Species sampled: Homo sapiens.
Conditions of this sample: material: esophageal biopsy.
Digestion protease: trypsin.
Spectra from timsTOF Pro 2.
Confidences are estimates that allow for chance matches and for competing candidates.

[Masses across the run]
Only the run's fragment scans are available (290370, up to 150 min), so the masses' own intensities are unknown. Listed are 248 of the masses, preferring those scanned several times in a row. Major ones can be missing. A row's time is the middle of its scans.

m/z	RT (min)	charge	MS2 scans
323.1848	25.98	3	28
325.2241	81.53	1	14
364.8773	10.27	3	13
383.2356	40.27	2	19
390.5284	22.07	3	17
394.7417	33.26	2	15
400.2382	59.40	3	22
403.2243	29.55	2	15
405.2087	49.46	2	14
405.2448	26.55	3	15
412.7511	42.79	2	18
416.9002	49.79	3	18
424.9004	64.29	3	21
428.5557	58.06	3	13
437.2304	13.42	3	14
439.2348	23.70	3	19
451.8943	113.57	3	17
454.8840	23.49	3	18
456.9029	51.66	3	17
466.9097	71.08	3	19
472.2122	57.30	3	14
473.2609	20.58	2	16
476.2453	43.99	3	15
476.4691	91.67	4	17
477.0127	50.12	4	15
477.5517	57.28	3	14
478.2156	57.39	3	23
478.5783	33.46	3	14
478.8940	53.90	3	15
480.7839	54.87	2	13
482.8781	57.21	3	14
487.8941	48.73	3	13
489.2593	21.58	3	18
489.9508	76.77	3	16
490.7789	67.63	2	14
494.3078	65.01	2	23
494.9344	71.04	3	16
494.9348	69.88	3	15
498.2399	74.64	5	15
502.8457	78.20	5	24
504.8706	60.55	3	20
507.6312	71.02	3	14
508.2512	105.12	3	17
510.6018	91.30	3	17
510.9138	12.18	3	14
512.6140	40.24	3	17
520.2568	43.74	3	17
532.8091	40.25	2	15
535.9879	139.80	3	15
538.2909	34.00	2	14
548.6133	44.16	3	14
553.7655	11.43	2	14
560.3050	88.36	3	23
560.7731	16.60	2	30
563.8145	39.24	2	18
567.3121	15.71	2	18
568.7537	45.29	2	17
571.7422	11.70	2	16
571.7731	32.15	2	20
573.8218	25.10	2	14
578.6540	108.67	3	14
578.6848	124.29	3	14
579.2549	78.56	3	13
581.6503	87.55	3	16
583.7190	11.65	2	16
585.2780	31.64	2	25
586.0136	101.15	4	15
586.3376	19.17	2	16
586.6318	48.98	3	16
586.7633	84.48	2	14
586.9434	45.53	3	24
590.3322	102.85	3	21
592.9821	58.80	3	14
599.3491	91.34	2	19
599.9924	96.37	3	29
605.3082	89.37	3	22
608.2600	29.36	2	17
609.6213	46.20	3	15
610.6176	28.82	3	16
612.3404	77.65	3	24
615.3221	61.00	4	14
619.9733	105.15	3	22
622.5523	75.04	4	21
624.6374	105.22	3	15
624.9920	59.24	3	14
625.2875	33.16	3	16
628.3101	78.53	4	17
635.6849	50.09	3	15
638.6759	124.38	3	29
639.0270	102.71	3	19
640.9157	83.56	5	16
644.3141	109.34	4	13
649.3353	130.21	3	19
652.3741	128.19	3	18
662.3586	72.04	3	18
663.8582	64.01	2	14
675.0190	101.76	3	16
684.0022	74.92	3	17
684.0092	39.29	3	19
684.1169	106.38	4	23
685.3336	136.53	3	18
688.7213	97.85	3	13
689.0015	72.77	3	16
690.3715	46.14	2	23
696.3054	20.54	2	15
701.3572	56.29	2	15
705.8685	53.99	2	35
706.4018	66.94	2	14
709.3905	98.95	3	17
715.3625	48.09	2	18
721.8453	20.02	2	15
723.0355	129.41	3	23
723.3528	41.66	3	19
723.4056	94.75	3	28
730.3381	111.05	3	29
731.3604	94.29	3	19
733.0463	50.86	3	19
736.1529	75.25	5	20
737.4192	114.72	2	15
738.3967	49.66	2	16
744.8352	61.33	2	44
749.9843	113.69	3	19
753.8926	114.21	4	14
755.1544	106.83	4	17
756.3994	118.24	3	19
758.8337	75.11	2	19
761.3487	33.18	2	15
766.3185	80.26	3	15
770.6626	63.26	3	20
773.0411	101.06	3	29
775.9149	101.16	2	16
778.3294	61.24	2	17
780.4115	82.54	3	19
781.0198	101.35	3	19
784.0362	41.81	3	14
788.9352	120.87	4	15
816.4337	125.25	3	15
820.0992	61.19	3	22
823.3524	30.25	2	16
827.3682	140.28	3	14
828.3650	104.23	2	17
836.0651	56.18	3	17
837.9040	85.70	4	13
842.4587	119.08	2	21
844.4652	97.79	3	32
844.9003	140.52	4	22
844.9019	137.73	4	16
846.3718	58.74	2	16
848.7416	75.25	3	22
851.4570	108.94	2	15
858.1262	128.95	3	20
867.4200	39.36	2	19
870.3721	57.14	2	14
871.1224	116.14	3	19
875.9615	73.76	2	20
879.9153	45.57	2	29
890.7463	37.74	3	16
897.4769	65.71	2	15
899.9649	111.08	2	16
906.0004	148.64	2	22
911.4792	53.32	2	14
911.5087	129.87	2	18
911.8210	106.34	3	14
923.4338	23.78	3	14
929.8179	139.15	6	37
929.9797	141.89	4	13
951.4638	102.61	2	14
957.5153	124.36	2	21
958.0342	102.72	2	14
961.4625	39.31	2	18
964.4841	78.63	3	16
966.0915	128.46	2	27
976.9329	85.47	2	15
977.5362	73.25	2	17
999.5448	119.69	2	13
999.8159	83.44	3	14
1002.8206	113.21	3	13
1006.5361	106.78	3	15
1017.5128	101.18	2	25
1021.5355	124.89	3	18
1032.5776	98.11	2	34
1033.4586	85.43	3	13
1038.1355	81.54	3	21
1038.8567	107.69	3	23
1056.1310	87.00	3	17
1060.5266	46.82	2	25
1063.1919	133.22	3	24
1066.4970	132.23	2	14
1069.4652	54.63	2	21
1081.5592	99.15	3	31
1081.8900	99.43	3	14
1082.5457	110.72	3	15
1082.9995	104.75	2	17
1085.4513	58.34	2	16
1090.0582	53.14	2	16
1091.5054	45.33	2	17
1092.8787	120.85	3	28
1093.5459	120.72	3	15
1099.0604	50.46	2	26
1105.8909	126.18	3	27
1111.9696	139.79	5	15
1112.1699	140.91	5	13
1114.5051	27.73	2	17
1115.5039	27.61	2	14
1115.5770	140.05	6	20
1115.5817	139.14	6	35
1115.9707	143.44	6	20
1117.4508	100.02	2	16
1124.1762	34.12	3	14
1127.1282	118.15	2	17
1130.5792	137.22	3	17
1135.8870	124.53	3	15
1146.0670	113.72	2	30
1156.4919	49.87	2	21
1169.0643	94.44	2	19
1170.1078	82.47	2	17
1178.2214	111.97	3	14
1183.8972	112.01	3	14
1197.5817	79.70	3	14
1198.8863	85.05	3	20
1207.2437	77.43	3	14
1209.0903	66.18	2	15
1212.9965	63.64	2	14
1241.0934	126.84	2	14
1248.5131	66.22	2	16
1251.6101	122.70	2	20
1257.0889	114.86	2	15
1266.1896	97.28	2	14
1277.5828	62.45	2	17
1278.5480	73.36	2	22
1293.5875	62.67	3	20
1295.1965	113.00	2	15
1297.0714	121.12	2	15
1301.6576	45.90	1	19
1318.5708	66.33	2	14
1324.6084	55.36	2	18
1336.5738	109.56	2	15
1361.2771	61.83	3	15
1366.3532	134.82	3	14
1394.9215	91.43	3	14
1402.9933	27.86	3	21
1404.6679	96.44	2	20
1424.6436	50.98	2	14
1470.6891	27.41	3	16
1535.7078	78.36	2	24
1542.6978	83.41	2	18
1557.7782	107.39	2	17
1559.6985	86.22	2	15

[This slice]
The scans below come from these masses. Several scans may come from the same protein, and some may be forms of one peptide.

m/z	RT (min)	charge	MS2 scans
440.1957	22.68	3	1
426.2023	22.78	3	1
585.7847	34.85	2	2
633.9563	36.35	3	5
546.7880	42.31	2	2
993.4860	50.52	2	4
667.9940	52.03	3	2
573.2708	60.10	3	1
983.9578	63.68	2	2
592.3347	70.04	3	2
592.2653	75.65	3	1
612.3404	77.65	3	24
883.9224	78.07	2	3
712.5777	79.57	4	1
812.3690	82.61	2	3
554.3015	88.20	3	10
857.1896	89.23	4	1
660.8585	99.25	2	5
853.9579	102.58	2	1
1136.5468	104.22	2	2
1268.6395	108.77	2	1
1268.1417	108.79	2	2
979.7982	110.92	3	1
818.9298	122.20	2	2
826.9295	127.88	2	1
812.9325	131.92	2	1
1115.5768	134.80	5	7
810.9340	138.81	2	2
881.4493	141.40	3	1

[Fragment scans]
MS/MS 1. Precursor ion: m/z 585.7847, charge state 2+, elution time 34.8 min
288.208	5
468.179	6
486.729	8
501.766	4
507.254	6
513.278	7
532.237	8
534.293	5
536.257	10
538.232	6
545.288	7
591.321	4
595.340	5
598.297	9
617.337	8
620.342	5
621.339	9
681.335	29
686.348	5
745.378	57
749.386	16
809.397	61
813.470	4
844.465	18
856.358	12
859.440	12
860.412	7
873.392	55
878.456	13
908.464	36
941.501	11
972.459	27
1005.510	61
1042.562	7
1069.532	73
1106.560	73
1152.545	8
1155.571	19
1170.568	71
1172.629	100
Annotated peaks: 288.21 -> y2+ | 598.30 -> y4+ | 873.39 -> y6+ | 972.46 -> y7+ | 486.73 -> y7++ | 1069.53 -> y8+ | 681.34 -> y5-CH4SO+ | 809.40 -> y6-CH4SO+ | 856.36 -> y6-NH3+ | 908.46 -> y7-CH4SO+ | 1005.51 -> y8-CH4SO+
Plausible peptides: {"TPVQM[Oxidation]M[Oxidation]YLR": 0.99}

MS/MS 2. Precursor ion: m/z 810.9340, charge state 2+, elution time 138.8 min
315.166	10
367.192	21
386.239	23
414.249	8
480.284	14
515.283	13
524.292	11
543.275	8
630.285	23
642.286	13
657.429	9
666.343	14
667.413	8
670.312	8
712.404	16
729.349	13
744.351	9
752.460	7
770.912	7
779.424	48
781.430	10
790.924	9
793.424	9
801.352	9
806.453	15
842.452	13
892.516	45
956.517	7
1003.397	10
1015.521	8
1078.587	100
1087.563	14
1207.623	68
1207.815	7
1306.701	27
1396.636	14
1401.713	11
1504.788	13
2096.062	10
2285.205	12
Annotated peaks: 367.19 -> y3+ | 480.28 -> y4+ | 666.34 -> y6+ | 779.42 -> y7+ | 892.52 -> y8+ | 1078.59 -> y9+ | 1207.62 -> y10+ | 1306.70 -> y11+ | 315.17 -> b3+ | 543.28 -> b5+ | 729.35 -> b6+ | 842.45 -> b7+ | 1504.79 -> y13-NH3+ | 515.28 -> a5+
Plausible peptides: {"VTNVEWLLDALYGK": 0.99}

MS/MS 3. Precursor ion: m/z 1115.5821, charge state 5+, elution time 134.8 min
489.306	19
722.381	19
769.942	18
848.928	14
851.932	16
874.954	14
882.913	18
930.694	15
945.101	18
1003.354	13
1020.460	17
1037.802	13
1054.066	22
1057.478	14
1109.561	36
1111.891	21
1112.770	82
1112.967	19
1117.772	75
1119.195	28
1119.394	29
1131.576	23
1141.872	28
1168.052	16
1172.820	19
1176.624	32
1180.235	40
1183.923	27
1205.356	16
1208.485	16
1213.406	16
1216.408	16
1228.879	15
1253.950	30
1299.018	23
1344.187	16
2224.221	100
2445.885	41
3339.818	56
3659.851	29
Annotated peaks: none made
Plausible peptides: unassigned

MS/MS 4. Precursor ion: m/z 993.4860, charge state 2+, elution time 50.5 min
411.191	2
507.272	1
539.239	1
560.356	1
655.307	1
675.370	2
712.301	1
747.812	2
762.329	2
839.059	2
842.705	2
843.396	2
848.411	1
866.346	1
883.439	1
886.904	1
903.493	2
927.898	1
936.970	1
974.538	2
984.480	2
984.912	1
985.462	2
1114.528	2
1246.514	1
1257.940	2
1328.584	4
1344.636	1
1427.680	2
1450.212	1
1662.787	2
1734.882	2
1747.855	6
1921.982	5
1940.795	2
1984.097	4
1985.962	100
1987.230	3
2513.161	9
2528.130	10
Annotated peaks: 560.36 -> y5+ | 675.37 -> y6+ | 903.49 -> y8+ | 974.54 -> y9+ | 1747.86 -> b17-CH4SO+ | 984.48 -> precursor-H2O++ | 1985.96 -> precursor+
Plausible peptides: {"DHASIQM[Oxidation]NVAEVDKVTGR": 0.60}

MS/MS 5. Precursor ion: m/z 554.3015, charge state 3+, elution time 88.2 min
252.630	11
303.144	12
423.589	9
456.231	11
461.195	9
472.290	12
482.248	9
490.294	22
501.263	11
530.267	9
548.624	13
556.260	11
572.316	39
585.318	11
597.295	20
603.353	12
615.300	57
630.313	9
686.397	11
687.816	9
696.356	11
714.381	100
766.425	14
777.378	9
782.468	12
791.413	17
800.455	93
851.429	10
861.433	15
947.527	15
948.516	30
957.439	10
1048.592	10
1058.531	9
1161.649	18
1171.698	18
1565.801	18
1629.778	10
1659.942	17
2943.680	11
Annotated peaks: 490.29 -> y4+ | 800.46 -> y7+ | 947.53 -> y8+ | 501.26 -> b5+ | 615.30 -> b6+ | 714.38 -> b7+ | 861.43 -> b8+ | 1058.53 -> b10+ | 472.29 -> y4-H2O+ | 572.32 -> y10-NH3++ | 597.30 -> b6-H2O+ | 696.36 -> b7-H2O+ | 548.62 -> precursor-NH3+++
Plausible peptides: {"KGTDVNVFNT[Dehydrated]ILTTR": 0.35}

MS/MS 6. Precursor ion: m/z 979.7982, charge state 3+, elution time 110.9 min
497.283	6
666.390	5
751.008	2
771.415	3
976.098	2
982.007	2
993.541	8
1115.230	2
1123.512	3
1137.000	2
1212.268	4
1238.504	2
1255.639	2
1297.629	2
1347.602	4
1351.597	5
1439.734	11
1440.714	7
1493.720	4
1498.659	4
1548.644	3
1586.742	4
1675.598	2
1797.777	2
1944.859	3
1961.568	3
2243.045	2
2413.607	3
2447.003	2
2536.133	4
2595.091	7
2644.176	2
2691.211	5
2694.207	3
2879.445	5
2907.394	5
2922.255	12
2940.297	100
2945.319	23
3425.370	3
Annotated peaks: 666.39 -> y6+ | 993.54 -> y9+ | 1255.64 -> y11+ | 1439.73 -> y13+ | 1123.51 -> b10+ | 1238.50 -> b11+ | 1351.60 -> b12+ | 1498.66 -> b13+ | 1797.78 -> b16+ | 1944.86 -> b17+ | 2691.21 -> y24-NH3+ | 2536.13 -> b23-NH3+
Plausible peptides: {"KTSFDQDSDVDIFPSDFPTEPPSLPR": 0.90}

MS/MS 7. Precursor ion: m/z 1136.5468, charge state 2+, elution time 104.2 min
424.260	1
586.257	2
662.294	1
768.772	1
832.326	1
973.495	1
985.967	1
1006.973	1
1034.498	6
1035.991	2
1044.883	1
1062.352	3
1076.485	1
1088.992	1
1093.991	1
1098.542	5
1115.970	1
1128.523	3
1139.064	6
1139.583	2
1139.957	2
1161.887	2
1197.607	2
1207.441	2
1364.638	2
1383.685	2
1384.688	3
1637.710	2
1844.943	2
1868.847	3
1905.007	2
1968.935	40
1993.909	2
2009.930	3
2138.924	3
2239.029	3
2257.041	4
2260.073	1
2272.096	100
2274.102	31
Annotated peaks: 1098.54 -> y9+ | 1197.61 -> y10+ | 1383.69 -> y12+ | 1968.94 -> y17+ | 1034.50 -> y18++ | 662.29 -> b6+ | 2272.10 -> precursor+ | 1384.69 -> y12+ isotope
Plausible peptides: {"GFVPNM[Oxidation]QVEGVFYVNDALEK": 0.90}

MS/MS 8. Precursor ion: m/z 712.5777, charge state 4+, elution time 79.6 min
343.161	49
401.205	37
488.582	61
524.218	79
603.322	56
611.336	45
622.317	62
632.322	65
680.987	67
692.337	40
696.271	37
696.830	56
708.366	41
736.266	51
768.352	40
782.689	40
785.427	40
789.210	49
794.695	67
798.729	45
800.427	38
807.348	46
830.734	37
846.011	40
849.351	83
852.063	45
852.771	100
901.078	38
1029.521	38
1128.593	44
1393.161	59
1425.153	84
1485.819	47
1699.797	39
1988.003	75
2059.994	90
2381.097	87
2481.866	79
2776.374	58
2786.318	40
Annotated peaks: 736.27 -> y6+ | 849.35 -> y7+ | 2381.10 -> y20+ | 696.27 -> b6+
Plausible peptides: {"FM[Oxidation]ATNDLM[Oxidation]TELQKDSIKLDDDSER": 0.60}

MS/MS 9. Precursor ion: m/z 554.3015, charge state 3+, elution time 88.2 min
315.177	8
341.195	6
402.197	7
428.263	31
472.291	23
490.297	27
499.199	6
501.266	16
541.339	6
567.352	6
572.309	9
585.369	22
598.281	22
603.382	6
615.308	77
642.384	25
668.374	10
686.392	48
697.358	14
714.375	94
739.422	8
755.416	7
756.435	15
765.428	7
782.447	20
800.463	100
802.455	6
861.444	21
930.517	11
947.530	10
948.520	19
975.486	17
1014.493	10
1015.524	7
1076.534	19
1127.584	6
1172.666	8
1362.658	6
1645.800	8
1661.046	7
Annotated peaks: 472.29 -> y4+ | 585.37 -> y5+ | 800.46 -> y7+ | 947.53 -> y8+ | 402.20 -> b4+ | 501.27 -> b5+ | 615.31 -> b6+ | 714.38 -> b7+ | 861.44 -> b8+ | 975.49 -> b9+ | 1076.53 -> b10+ | 341.20 -> y3-H2O+ | 782.45 -> y7-H2O+ | 572.31 -> y10-NH3++ | 598.28 -> b6-NH3+
Plausible peptides: {"KGTDVNVFNTILTT[Dehydrated]R": 0.40, "KGTDVNVFNTILT[Dehydrated]TR": 0.40}
Same sequence; the site is what is uncertain.

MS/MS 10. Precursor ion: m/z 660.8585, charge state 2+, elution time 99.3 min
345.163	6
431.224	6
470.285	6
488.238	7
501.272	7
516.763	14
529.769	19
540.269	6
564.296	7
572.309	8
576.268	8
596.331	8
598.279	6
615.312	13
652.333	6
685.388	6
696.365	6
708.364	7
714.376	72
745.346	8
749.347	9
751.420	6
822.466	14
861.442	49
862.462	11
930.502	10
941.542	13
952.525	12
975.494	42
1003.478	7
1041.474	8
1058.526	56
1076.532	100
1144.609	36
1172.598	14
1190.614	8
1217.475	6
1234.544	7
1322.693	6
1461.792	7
Annotated peaks: 501.27 -> b5+ | 615.31 -> b6+ | 714.38 -> b7+ | 861.44 -> b8+ | 431.22 -> b8++ | 975.49 -> b9+ | 1076.53 -> b10+ | 598.28 -> b6-NH3+ | 696.37 -> b7-H2O+ | 1058.53 -> b10-H2O+ | 529.77 -> b10-H2O++ | 1172.60 -> b11-NH3+
Plausible peptides: {"KGTDVNVFNTIL": 0.99}

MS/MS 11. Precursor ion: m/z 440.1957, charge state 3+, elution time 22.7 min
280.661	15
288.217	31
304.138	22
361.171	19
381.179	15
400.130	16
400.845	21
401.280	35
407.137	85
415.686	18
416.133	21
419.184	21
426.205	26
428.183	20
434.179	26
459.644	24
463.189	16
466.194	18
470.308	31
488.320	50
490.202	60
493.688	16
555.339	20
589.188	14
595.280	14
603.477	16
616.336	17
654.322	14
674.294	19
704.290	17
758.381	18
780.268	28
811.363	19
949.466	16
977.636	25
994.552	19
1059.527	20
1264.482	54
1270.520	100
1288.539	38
Annotated peaks: 401.28 -> y3+ | 488.32 -> y4+ | 304.14 -> b2+ | 361.17 -> b3+ | 490.20 -> b4+ | 416.13 -> b7++ | 459.64 -> b8++ | 470.31 -> y4-H2O+ | 811.36 -> y7-H2O+ | 426.21 -> b4-CH4SO+
Plausible peptides: {"RM[Oxidation]GESDDSILR plus an aluminium ion in place of three protons (+23.958 Da), site not determined": 0.90}

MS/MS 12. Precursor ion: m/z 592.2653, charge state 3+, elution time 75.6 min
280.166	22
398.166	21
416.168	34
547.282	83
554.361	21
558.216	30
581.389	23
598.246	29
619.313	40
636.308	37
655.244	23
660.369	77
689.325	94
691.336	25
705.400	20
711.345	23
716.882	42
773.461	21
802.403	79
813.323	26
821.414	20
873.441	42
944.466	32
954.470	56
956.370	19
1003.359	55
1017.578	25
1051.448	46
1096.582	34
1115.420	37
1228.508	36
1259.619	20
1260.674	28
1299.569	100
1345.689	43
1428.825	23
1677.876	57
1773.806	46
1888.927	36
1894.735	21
Annotated peaks: none made
Plausible peptides: unknown

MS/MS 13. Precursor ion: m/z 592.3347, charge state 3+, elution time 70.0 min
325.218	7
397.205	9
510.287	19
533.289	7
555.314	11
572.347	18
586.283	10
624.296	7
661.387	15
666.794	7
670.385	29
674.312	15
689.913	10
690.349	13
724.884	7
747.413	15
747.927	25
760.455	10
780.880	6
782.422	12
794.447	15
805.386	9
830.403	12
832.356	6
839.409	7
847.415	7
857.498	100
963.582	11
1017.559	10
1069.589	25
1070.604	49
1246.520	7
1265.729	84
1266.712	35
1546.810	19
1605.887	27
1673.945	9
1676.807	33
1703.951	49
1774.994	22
Annotated peaks: 533.29 -> y4+ | 661.39 -> y5+ | 760.46 -> y6+ | 857.50 -> y7+ | 1069.59 -> y9+ | 1265.73 -> y11+ | 689.91 -> y12++ | 747.41 -> y13++ | 1703.95 -> y15+ | 397.21 -> b4+ | 510.29 -> b5+ | 1774.99 -> precursor+
Plausible peptides: {"APLDIPVPDPVKEKEK": 0.99}

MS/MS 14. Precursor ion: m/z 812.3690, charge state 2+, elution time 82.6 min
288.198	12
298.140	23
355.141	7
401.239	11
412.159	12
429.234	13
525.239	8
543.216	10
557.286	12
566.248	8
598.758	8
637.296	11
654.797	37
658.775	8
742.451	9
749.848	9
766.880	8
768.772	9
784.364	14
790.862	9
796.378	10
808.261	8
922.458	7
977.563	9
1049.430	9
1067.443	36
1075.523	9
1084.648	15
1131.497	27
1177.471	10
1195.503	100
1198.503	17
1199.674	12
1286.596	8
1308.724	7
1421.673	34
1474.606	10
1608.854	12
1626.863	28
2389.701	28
Annotated peaks: 637.30 -> y5+ | 784.36 -> y6+ | 1067.44 -> y9+ | 1195.50 -> y10+ | 654.80 -> y11++ | 1421.67 -> y12+ | 429.23 -> b4+ | 557.29 -> b5+ | 1049.43 -> y9-H2O+ | 1131.50 -> y10-CH4SO+ | 298.14 -> b3-H2O+ | 401.24 -> a4+
Plausible peptides: {"DSLLQD[Dehydrated]GEFSM[Oxidation]DLR": 0.55, "DSLLQDGE[Dehydrated]FSM[Oxidation]DLR": 0.35}
Same sequence; the site is what is uncertain.

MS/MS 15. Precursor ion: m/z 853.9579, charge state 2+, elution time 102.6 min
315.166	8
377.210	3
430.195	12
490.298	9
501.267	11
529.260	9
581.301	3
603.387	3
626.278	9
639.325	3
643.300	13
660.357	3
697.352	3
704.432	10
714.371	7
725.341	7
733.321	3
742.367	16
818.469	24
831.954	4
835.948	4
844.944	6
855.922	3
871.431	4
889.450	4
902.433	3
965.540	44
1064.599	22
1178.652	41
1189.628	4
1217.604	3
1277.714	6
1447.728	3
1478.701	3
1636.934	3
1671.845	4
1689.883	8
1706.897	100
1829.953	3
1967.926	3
Annotated peaks: 377.21 -> y3+ | 490.30 -> y4+ | 603.39 -> y5+ | 704.43 -> y6+ | 818.47 -> y7+ | 965.54 -> y8+ | 1064.60 -> y9+ | 1178.65 -> y10+ | 1277.71 -> y11+ | 315.17 -> b3+ | 430.20 -> b4+ | 529.26 -> b5+ | 643.30 -> b6+ | 742.37 -> b7+ | 889.45 -> b8+ | 1217.60 -> b11+ | 626.28 -> b6-NH3+ | 725.34 -> b7-NH3+ | 871.43 -> b8-H2O+ | 501.27 -> a5+ | 844.94 -> precursor-H2O++ | 1706.90 -> precursor+
Plausible peptides: {"K[Formyl]GTDVNVFNTILTTR": 0.80, "[Formyl]-KGTDVNVFNTILTTR": 0.05}
Same sequence; the site is what is uncertain.

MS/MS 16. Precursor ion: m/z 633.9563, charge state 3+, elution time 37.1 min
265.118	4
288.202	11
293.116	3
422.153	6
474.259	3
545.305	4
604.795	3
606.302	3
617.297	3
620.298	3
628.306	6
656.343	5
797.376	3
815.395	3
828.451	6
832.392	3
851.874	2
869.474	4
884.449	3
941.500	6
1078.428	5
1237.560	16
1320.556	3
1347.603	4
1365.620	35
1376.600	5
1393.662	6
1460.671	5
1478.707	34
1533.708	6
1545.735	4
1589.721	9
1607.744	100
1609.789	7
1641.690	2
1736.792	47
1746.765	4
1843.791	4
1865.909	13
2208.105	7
Annotated peaks: 1478.71 -> y13+ | 1607.74 -> y14+ | 1736.79 -> y15+ | 293.12 -> b2+ | 422.15 -> b3+ | 1460.67 -> y13-H2O+ | 1589.72 -> y14-H2O+ | 1078.43 -> b9-NH3+ | 265.12 -> a2+
Plausible peptides: {"YEESQSELESSQKEAR": 0.60}

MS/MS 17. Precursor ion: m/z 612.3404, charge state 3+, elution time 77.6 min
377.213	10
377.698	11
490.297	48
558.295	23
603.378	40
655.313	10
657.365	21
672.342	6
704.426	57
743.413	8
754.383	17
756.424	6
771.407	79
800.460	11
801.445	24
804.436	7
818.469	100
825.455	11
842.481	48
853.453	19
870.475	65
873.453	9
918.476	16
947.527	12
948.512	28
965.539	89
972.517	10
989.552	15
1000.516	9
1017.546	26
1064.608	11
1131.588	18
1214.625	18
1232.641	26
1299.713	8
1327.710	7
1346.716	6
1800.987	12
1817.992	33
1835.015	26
Annotated peaks: 377.21 -> y3+ | 490.30 -> y4+ | 603.38 -> y5+ | 704.43 -> y6+ | 818.47 -> y7+ | 965.54 -> y8+ | 1064.61 -> y9+ | 558.30 -> b5+ | 657.37 -> b6+ | 771.41 -> b7+ | 870.48 -> b8+ | 1017.55 -> b9+ | 1131.59 -> b10+ | 1232.64 -> b11+ | 800.46 -> y7-H2O+ | 801.45 -> y7-NH3+ | 947.53 -> y8-H2O+ | 948.51 -> y8-NH3+ | 754.38 -> b7-NH3+ | 377.70 -> b7-NH3++ | 853.45 -> b8-NH3+ | 1000.52 -> b9-NH3+ | 1214.63 -> b11-H2O+ | 1327.71 -> b12-H2O+ | 743.41 -> a7+ | 842.48 -> a8+ | 989.55 -> a9+ | 1835.02 -> precursor+
Plausible peptides: {"RKGTDVNVFNTILTTR": 0.99}

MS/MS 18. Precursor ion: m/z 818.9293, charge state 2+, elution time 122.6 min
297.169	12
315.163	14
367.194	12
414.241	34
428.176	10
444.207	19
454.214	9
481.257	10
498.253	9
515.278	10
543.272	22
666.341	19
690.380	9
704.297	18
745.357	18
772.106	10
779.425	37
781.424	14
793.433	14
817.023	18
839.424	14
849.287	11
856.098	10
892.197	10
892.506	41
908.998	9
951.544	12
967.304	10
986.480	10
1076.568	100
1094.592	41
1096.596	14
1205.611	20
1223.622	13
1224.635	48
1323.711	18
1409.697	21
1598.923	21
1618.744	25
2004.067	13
Relative to scan 2, this peptide measures about 15.99 Da heavier. The peaks in common include scan 2's b3+, b5+, y3+, y6+, y7+ and y8+. Moved by the same mass: that scan's b6+ to 745.36, y9+ to 1094.59, y10+ to 1223.62.
Annotated peaks: 367.19 -> y3+ | 666.34 -> y6+ | 779.43 -> y7+ | 892.51 -> y8+ | 1094.59 -> y9+ | 1223.62 -> y10+ | 315.16 -> b3+ | 543.27 -> b5+ | 745.36 -> b6+ | 1076.57 -> y9-H2O+ | 1205.61 -> y10-H2O+ | 515.28 -> a5+ | 444.21 -> int TNVE
Plausible peptides: {"VTNVEW[Oxidation]LLDALYGK": 0.90}

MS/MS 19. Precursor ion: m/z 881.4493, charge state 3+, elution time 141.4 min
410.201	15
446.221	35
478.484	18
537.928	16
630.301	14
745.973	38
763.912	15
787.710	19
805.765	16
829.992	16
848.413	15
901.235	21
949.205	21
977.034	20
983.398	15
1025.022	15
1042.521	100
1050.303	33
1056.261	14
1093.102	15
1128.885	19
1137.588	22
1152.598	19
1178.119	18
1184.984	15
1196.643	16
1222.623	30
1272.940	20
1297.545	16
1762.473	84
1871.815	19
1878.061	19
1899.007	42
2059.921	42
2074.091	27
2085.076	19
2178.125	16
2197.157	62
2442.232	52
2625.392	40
Annotated peaks: 1899.01 -> y17+ | 1042.52 -> y19++ | 2197.16 -> y20+ | 1178.12 -> y22++ | 2442.23 -> y23+ | 446.22 -> b5+
Plausible peptides: {"SLSSAINASTGNYLLESVNKLFGEK": 0.60}

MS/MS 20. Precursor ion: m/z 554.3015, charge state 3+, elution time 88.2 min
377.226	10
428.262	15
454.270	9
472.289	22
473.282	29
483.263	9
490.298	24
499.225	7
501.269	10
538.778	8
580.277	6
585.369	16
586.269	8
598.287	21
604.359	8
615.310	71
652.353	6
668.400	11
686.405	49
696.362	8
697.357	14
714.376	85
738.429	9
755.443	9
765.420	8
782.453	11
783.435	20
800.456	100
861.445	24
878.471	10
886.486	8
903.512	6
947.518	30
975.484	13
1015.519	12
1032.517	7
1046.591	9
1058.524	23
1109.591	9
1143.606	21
Annotated peaks: 472.29 -> y4+ | 585.37 -> y5+ | 800.46 -> y7+ | 947.52 -> y8+ | 1046.59 -> y9+ | 501.27 -> b5+ | 615.31 -> b6+ | 714.38 -> b7+ | 861.45 -> b8+ | 975.48 -> b9+ | 538.78 -> b10++ | 454.27 -> y4-H2O+ | 668.40 -> y6-H2O+ | 782.45 -> y7-H2O+ | 783.44 -> y7-NH3+ | 1143.61 -> y10-NH3+ | 483.26 -> b5-H2O+ | 598.29 -> b6-NH3+ | 696.36 -> b7-H2O+ | 697.36 -> b7-NH3+ | 1058.52 -> b10-H2O+
Plausible peptides: {"KGTDVNVFNTILT[Dehydrated]TR": 0.40, "KGTDVNVFNTILTT[Dehydrated]R": 0.40}
Same sequence; the site is what is uncertain.

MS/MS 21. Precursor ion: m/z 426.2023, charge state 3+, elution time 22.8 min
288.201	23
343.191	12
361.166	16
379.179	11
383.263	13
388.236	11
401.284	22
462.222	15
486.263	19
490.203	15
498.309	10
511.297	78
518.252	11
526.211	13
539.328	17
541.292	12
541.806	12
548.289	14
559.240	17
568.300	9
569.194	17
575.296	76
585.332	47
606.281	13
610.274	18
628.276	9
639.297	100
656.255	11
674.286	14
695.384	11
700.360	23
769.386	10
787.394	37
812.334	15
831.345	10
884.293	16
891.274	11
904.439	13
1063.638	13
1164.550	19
Annotated peaks: 288.20 -> y2+ | 401.28 -> y3+ | 585.33 -> y5+ | 700.36 -> y6+ | 787.39 -> y7+ | 361.17 -> b3+ | 490.20 -> b4+ | 568.30 -> y5-NH3+ | 769.39 -> y7-H2O+
Plausible peptides: {"RM[Oxidation]GESDD[Dehydrated]SILR": 0.45, "RM[Oxidation]GESDDS[Dehydrated]ILR": 0.45}
Same sequence; the site is what is uncertain.

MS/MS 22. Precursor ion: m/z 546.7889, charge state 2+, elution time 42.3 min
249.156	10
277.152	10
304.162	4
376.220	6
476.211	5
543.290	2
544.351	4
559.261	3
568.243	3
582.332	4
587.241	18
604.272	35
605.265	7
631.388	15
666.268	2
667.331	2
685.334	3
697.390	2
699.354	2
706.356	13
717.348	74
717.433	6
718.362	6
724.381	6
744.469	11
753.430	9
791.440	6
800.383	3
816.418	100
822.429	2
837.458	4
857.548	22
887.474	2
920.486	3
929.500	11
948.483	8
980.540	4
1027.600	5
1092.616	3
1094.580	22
Annotated peaks: 304.16 -> y2+ | 476.21 -> y4+ | 604.27 -> y5+ | 717.35 -> y6+ | 816.42 -> y7+ | 929.50 -> y8+ | 277.15 -> b2+ | 376.22 -> b3+ | 587.24 -> y5-NH3+ | 699.35 -> y6-H2O+ | 249.16 -> a2+
Plausible peptides: {"YLVIQGDER": 0.99}

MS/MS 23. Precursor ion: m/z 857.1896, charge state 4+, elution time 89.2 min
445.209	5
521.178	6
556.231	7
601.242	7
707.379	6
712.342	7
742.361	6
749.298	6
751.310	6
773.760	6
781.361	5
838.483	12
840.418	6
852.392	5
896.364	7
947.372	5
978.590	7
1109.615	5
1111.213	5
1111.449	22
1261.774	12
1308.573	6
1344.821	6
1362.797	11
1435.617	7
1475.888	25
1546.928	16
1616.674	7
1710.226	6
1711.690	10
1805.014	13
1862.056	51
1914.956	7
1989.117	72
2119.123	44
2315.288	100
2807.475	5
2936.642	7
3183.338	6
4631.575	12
Annotated peaks: 978.59 -> y9+ | 1261.77 -> y12+ | 1362.80 -> y13+ | 1475.89 -> y14+ | 1546.93 -> y15+ | 838.48 -> y16++ | 1805.01 -> y17+ | 1862.06 -> y18+ | 2119.12 -> y21+ | 1109.62 -> y22++ | 2315.29 -> y23+ | 749.30 -> b6+ | 896.36 -> b7+ | 1111.45 -> b10+ | 1344.82 -> y13-H2O+
Plausible peptides: {"VEFDEEFSGAPVEGAGEEALTPSVPINKGPKPK": 0.90}

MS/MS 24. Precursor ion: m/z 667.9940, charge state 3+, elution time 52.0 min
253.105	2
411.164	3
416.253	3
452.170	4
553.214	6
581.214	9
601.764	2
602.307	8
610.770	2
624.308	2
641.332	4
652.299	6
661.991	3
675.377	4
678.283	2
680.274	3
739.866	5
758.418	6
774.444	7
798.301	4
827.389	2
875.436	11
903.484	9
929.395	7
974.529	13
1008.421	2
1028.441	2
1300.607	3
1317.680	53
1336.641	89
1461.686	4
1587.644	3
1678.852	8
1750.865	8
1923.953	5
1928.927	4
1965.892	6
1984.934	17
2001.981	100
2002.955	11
Annotated peaks: 675.38 -> y6+ | 774.44 -> y7+ | 903.48 -> y8+ | 974.53 -> y9+ | 739.87 -> y13++ | 1678.85 -> y15+ | 875.44 -> y16++ | 411.16 -> b4+ | 652.30 -> b6+ | 929.40 -> b8+ | 1028.44 -> b9+ | 1461.69 -> y13-NH3+ | 798.30 -> b7-NH3+ | 624.31 -> a6+ | 661.99 -> precursor-H2O+++
Plausible peptides: {"DHASIQM[Dioxidation]NVAEVDKVTGR": 0.90}

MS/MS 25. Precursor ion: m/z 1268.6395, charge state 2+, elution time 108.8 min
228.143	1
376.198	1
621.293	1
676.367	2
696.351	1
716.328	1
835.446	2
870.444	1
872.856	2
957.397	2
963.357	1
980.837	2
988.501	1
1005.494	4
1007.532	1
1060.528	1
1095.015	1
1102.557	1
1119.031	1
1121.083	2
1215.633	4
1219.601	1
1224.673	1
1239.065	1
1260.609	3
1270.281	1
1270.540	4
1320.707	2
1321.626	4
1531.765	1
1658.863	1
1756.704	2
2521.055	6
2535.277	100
Annotated peaks: 376.20 -> y4+ | 1321.63 -> y13+ | 1531.77 -> y15+ | 1005.49 -> b11+ | 1102.56 -> b12+ | 1215.63 -> b13+
Plausible peptides: {"NSILASSGFGAPLPSSSQ[Deamidated]PLTFGSGR": 0.45}

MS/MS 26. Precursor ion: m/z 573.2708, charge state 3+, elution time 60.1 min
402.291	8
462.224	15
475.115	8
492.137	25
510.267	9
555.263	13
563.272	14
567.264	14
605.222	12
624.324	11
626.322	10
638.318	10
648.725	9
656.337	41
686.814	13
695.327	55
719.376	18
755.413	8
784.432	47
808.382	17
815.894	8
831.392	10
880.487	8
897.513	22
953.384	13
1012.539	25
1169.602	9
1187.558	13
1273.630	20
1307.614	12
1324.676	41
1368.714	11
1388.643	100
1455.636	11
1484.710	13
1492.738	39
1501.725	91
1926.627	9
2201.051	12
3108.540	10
Annotated peaks: 656.34 -> y5+ | 784.43 -> y6+ | 897.51 -> y7+ | 1012.54 -> y8+ | 1273.63 -> y10+ | 1388.64 -> y11+ | 1501.73 -> y12+ | 815.89 -> y13++ | 567.26 -> b10++ | 880.49 -> y7-NH3+ | 1484.71 -> y12-NH3+ | 492.14 -> int DM[Oxidation]ND | 510.27 -> int KAFY
Plausible peptides: {"SEIDM[Oxidation]NDIKAFYQK": 0.99}

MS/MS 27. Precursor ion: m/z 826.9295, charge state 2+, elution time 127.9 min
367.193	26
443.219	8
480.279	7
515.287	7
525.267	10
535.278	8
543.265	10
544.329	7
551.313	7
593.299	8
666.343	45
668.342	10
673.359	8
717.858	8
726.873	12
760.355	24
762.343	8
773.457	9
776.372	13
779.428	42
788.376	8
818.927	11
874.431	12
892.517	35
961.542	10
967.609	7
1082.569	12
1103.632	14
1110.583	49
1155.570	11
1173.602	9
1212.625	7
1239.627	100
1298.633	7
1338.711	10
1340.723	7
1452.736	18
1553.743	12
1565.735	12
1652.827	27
Against scan 2, the neutral mass is about 31.99 Da heavier. Recurring here: scan 2's y3+, y4+, y6+, y7+ and y8+. Shifted by that mass: scan 2's b7+ to 874.43, y9+ to 1110.58, y10+ to 1239.63, y11+ to 1338.71.
Annotated peaks: 367.19 -> y3+ | 480.28 -> y4+ | 551.31 -> y5+ | 666.34 -> y6+ | 779.43 -> y7+ | 892.52 -> y8+ | 1110.58 -> y9+ | 1239.63 -> y10+ | 1338.71 -> y11+ | 1452.74 -> y12+ | 726.87 -> y12++ | 874.43 -> b7+ | 1173.60 -> b10+ | 717.86 -> y12-H2O++ | 525.27 -> b5-H2O+ | 1155.57 -> b10-H2O+
Plausible peptides: {"VTNVEW[Dioxidation]LLDALYGK": 0.90}

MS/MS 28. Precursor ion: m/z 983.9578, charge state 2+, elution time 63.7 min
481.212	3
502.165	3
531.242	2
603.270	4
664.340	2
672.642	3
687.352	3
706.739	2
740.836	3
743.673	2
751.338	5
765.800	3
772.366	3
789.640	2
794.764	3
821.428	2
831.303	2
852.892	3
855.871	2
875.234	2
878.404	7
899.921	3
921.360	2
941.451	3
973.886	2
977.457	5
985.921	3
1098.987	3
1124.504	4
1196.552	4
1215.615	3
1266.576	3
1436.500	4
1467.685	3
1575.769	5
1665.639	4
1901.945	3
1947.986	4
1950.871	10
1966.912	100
Annotated peaks: 603.27 -> y5+ | 878.40 -> y7+ | 977.46 -> y8+ | 1124.50 -> y9+ | 1966.91 -> precursor+
Plausible peptides: {"IGTDGTQVAM[Oxidation]VQFTDDPR": 0.60}

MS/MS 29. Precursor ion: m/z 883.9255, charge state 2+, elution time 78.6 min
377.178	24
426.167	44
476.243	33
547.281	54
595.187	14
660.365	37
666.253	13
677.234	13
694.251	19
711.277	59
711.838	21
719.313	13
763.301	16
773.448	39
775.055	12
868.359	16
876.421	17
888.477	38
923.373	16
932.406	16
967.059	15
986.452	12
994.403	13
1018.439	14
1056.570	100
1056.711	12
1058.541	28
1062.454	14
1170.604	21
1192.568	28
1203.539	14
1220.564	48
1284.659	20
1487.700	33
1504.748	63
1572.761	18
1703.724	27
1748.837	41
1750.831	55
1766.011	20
Annotated peaks: 377.18 -> y3+ | 476.24 -> y4+ | 547.28 -> y5+ | 660.37 -> y6+ | 773.45 -> y7+ | 888.48 -> y8+ | 1056.57 -> y10+ | 1170.60 -> y11+ | 1284.66 -> y12+ | 426.17 -> b3+ | 711.28 -> b6+ | 994.40 -> b9+ | 1220.56 -> b11+ | 694.25 -> b6-NH3+ | 1203.54 -> b11-NH3+ | 1487.70 -> b14-H2O+ | 1192.57 -> a11+
Plausible peptides: {"YVM[Dioxidation]GNNPADLLAVDSR": 0.85}

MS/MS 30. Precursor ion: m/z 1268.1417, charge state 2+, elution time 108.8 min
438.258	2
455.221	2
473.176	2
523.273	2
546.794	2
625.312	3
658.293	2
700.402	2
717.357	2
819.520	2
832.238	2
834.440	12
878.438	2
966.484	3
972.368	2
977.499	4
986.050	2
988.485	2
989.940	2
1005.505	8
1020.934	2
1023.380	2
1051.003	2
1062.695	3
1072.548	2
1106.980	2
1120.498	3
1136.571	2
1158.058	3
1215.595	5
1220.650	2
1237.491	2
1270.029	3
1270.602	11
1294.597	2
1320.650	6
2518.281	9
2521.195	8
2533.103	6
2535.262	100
Annotated peaks: 834.44 -> y8+ | 1136.57 -> y11+ | 1320.65 -> y13+ | 1005.51 -> b11+ | 966.48 -> y20-H2O++ | 988.49 -> b11-NH3+ | 977.50 -> a11+
Plausible peptides: {"NSILASSGFGAPLPSSSQPLTFGSGR": 0.60}

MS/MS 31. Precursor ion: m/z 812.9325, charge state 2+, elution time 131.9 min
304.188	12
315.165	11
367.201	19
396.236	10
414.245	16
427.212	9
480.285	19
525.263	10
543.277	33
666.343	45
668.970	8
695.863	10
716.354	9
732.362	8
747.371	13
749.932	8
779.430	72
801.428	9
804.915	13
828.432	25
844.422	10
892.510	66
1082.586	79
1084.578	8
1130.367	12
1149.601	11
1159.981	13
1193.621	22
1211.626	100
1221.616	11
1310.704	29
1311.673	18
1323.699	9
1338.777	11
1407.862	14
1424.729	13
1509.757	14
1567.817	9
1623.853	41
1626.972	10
Relative to scan 2, the neutral mass is about 4.00 Da heavier. The peaks in common include scan 2's b3+, b5+, y3+, y4+, y6+, y7+ and y8+. Moved by the same mass: that scan's y9+ to 1082.59, y10+ to 1211.63, y11+ to 1310.70.
Annotated peaks: 367.20 -> y3+ | 480.29 -> y4+ | 666.34 -> y6+ | 779.43 -> y7+ | 892.51 -> y8+ | 1082.59 -> y9+ | 1211.63 -> y10+ | 1310.70 -> y11+ | 1424.73 -> y12+ | 315.17 -> b3+ | 543.28 -> b5+ | 1193.62 -> y10-H2O+ | 525.26 -> b5-H2O+ | 828.43 -> b7-H2O+
Plausible peptides: {"VTNVEW[Trp->Kynurenin]LLDALYGK": 0.90}

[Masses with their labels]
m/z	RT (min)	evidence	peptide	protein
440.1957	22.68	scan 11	RM[Oxidation]GESDDSILR plus an aluminium ion in place of three protons (+23.958 Da), site not determined	RPS21
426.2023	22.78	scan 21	RM[Oxidation]GESDD[Dehydrated]SILR (site uncertain)	RPS21
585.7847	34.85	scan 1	TPVQM[Oxidation]M[Oxidation]YLR	SERPINB2
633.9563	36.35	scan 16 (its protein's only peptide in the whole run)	YEESQSELESSQKEAR (uncertain)	MYH6 (or a close relative), if the peptide is right (rests on one peptide)
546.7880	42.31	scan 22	YLVIQGDER	EGFR
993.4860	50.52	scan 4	DHASIQM[Oxidation]NVAEVDKVTGR (uncertain)	RPS21, if the peptide is right
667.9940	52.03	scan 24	DHASIQM[Dioxidation]NVAEVDKVTGR	RPS21
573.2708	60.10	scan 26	SEIDM[Oxidation]NDIKAFYQK	ANXA1
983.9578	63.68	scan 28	IGTDGTQVAM[Oxidation]VQFTDDPR (uncertain)	COL14A1, if the peptide is right
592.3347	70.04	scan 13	APLDIPVPDPVKEKEK	PSME1
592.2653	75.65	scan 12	unknown	-
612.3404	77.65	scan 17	RKGTDVNVFNTILTTR	ANXA1
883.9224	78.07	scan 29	YVM[Dioxidation]GNNPADLLAVDSR	DSG1, a contaminant
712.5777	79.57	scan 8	FM[Oxidation]ATNDLM[Oxidation]TELQKDSIKLDDDSER (uncertain)	CAND1, if the peptide is right
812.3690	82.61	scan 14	DSLLQD[Dehydrated]GEFSM[Oxidation]DLR (site uncertain)	PFN1
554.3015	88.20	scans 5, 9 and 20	KGTDVNVFNTILT[Dehydrated]TR (site uncertain)	ANXA1
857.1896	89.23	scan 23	VEFDEEFSGAPVEGAGEEALTPSVPINKGPKPK	TOP2B
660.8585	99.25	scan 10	KGTDVNVFNTIL	ANXA1
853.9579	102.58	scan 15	K[Formyl]GTDVNVFNTILTTR (site uncertain)	ANXA1
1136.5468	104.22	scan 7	GFVPNM[Oxidation]QVEGVFYVNDALEK	RTCB
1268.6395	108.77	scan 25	NSILASSGFGAPLPSSSQ[Deamidated]PLTFGSGR (only a guess)	KDM3B (or a close relative), if the peptide is right
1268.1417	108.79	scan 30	NSILASSGFGAPLPSSSQPLTFGSGR (uncertain)	KDM3B (or a close relative), if the peptide is right
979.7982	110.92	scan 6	KTSFDQDSDVDIFPSDFPTEPPSLPR	TOP2B
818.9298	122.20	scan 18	VTNVEW[Oxidation]LLDALYGK	PYCARD
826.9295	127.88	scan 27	VTNVEW[Dioxidation]LLDALYGK	PYCARD
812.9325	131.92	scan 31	VTNVEW[Trp->Kynurenin]LLDALYGK	PYCARD
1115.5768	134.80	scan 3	unknown	-
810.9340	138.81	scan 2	VTNVEWLLDALYGK	PYCARD
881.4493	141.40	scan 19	SLSSAINASTGNYLLESVNKLFGEK (uncertain)	SERPINB2, if the peptide is right

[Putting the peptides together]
- Scans 6 and 23: 2 peptides of DNA topoisomerase 2-beta (TOP2B, Q02880). These scans cover residues 1272-1304 and 1574-1599 of its 1626 residues.
- Scans 10, 15, 17, 20 and 26: 4 peptides of Annexin A1 (ANXA1, P04083). These scans cover residues 213-228 and 304-317 of its 346 residues. Scans 5 and 9 may belong here too.
- Scans 11, 21 and 24: 2 peptides of Small ribosomal subunit protein eS21 (RPS21, P63220). These scans cover residues 28-45 and 61-71 of its 83 residues. Scan 4 may belong here too.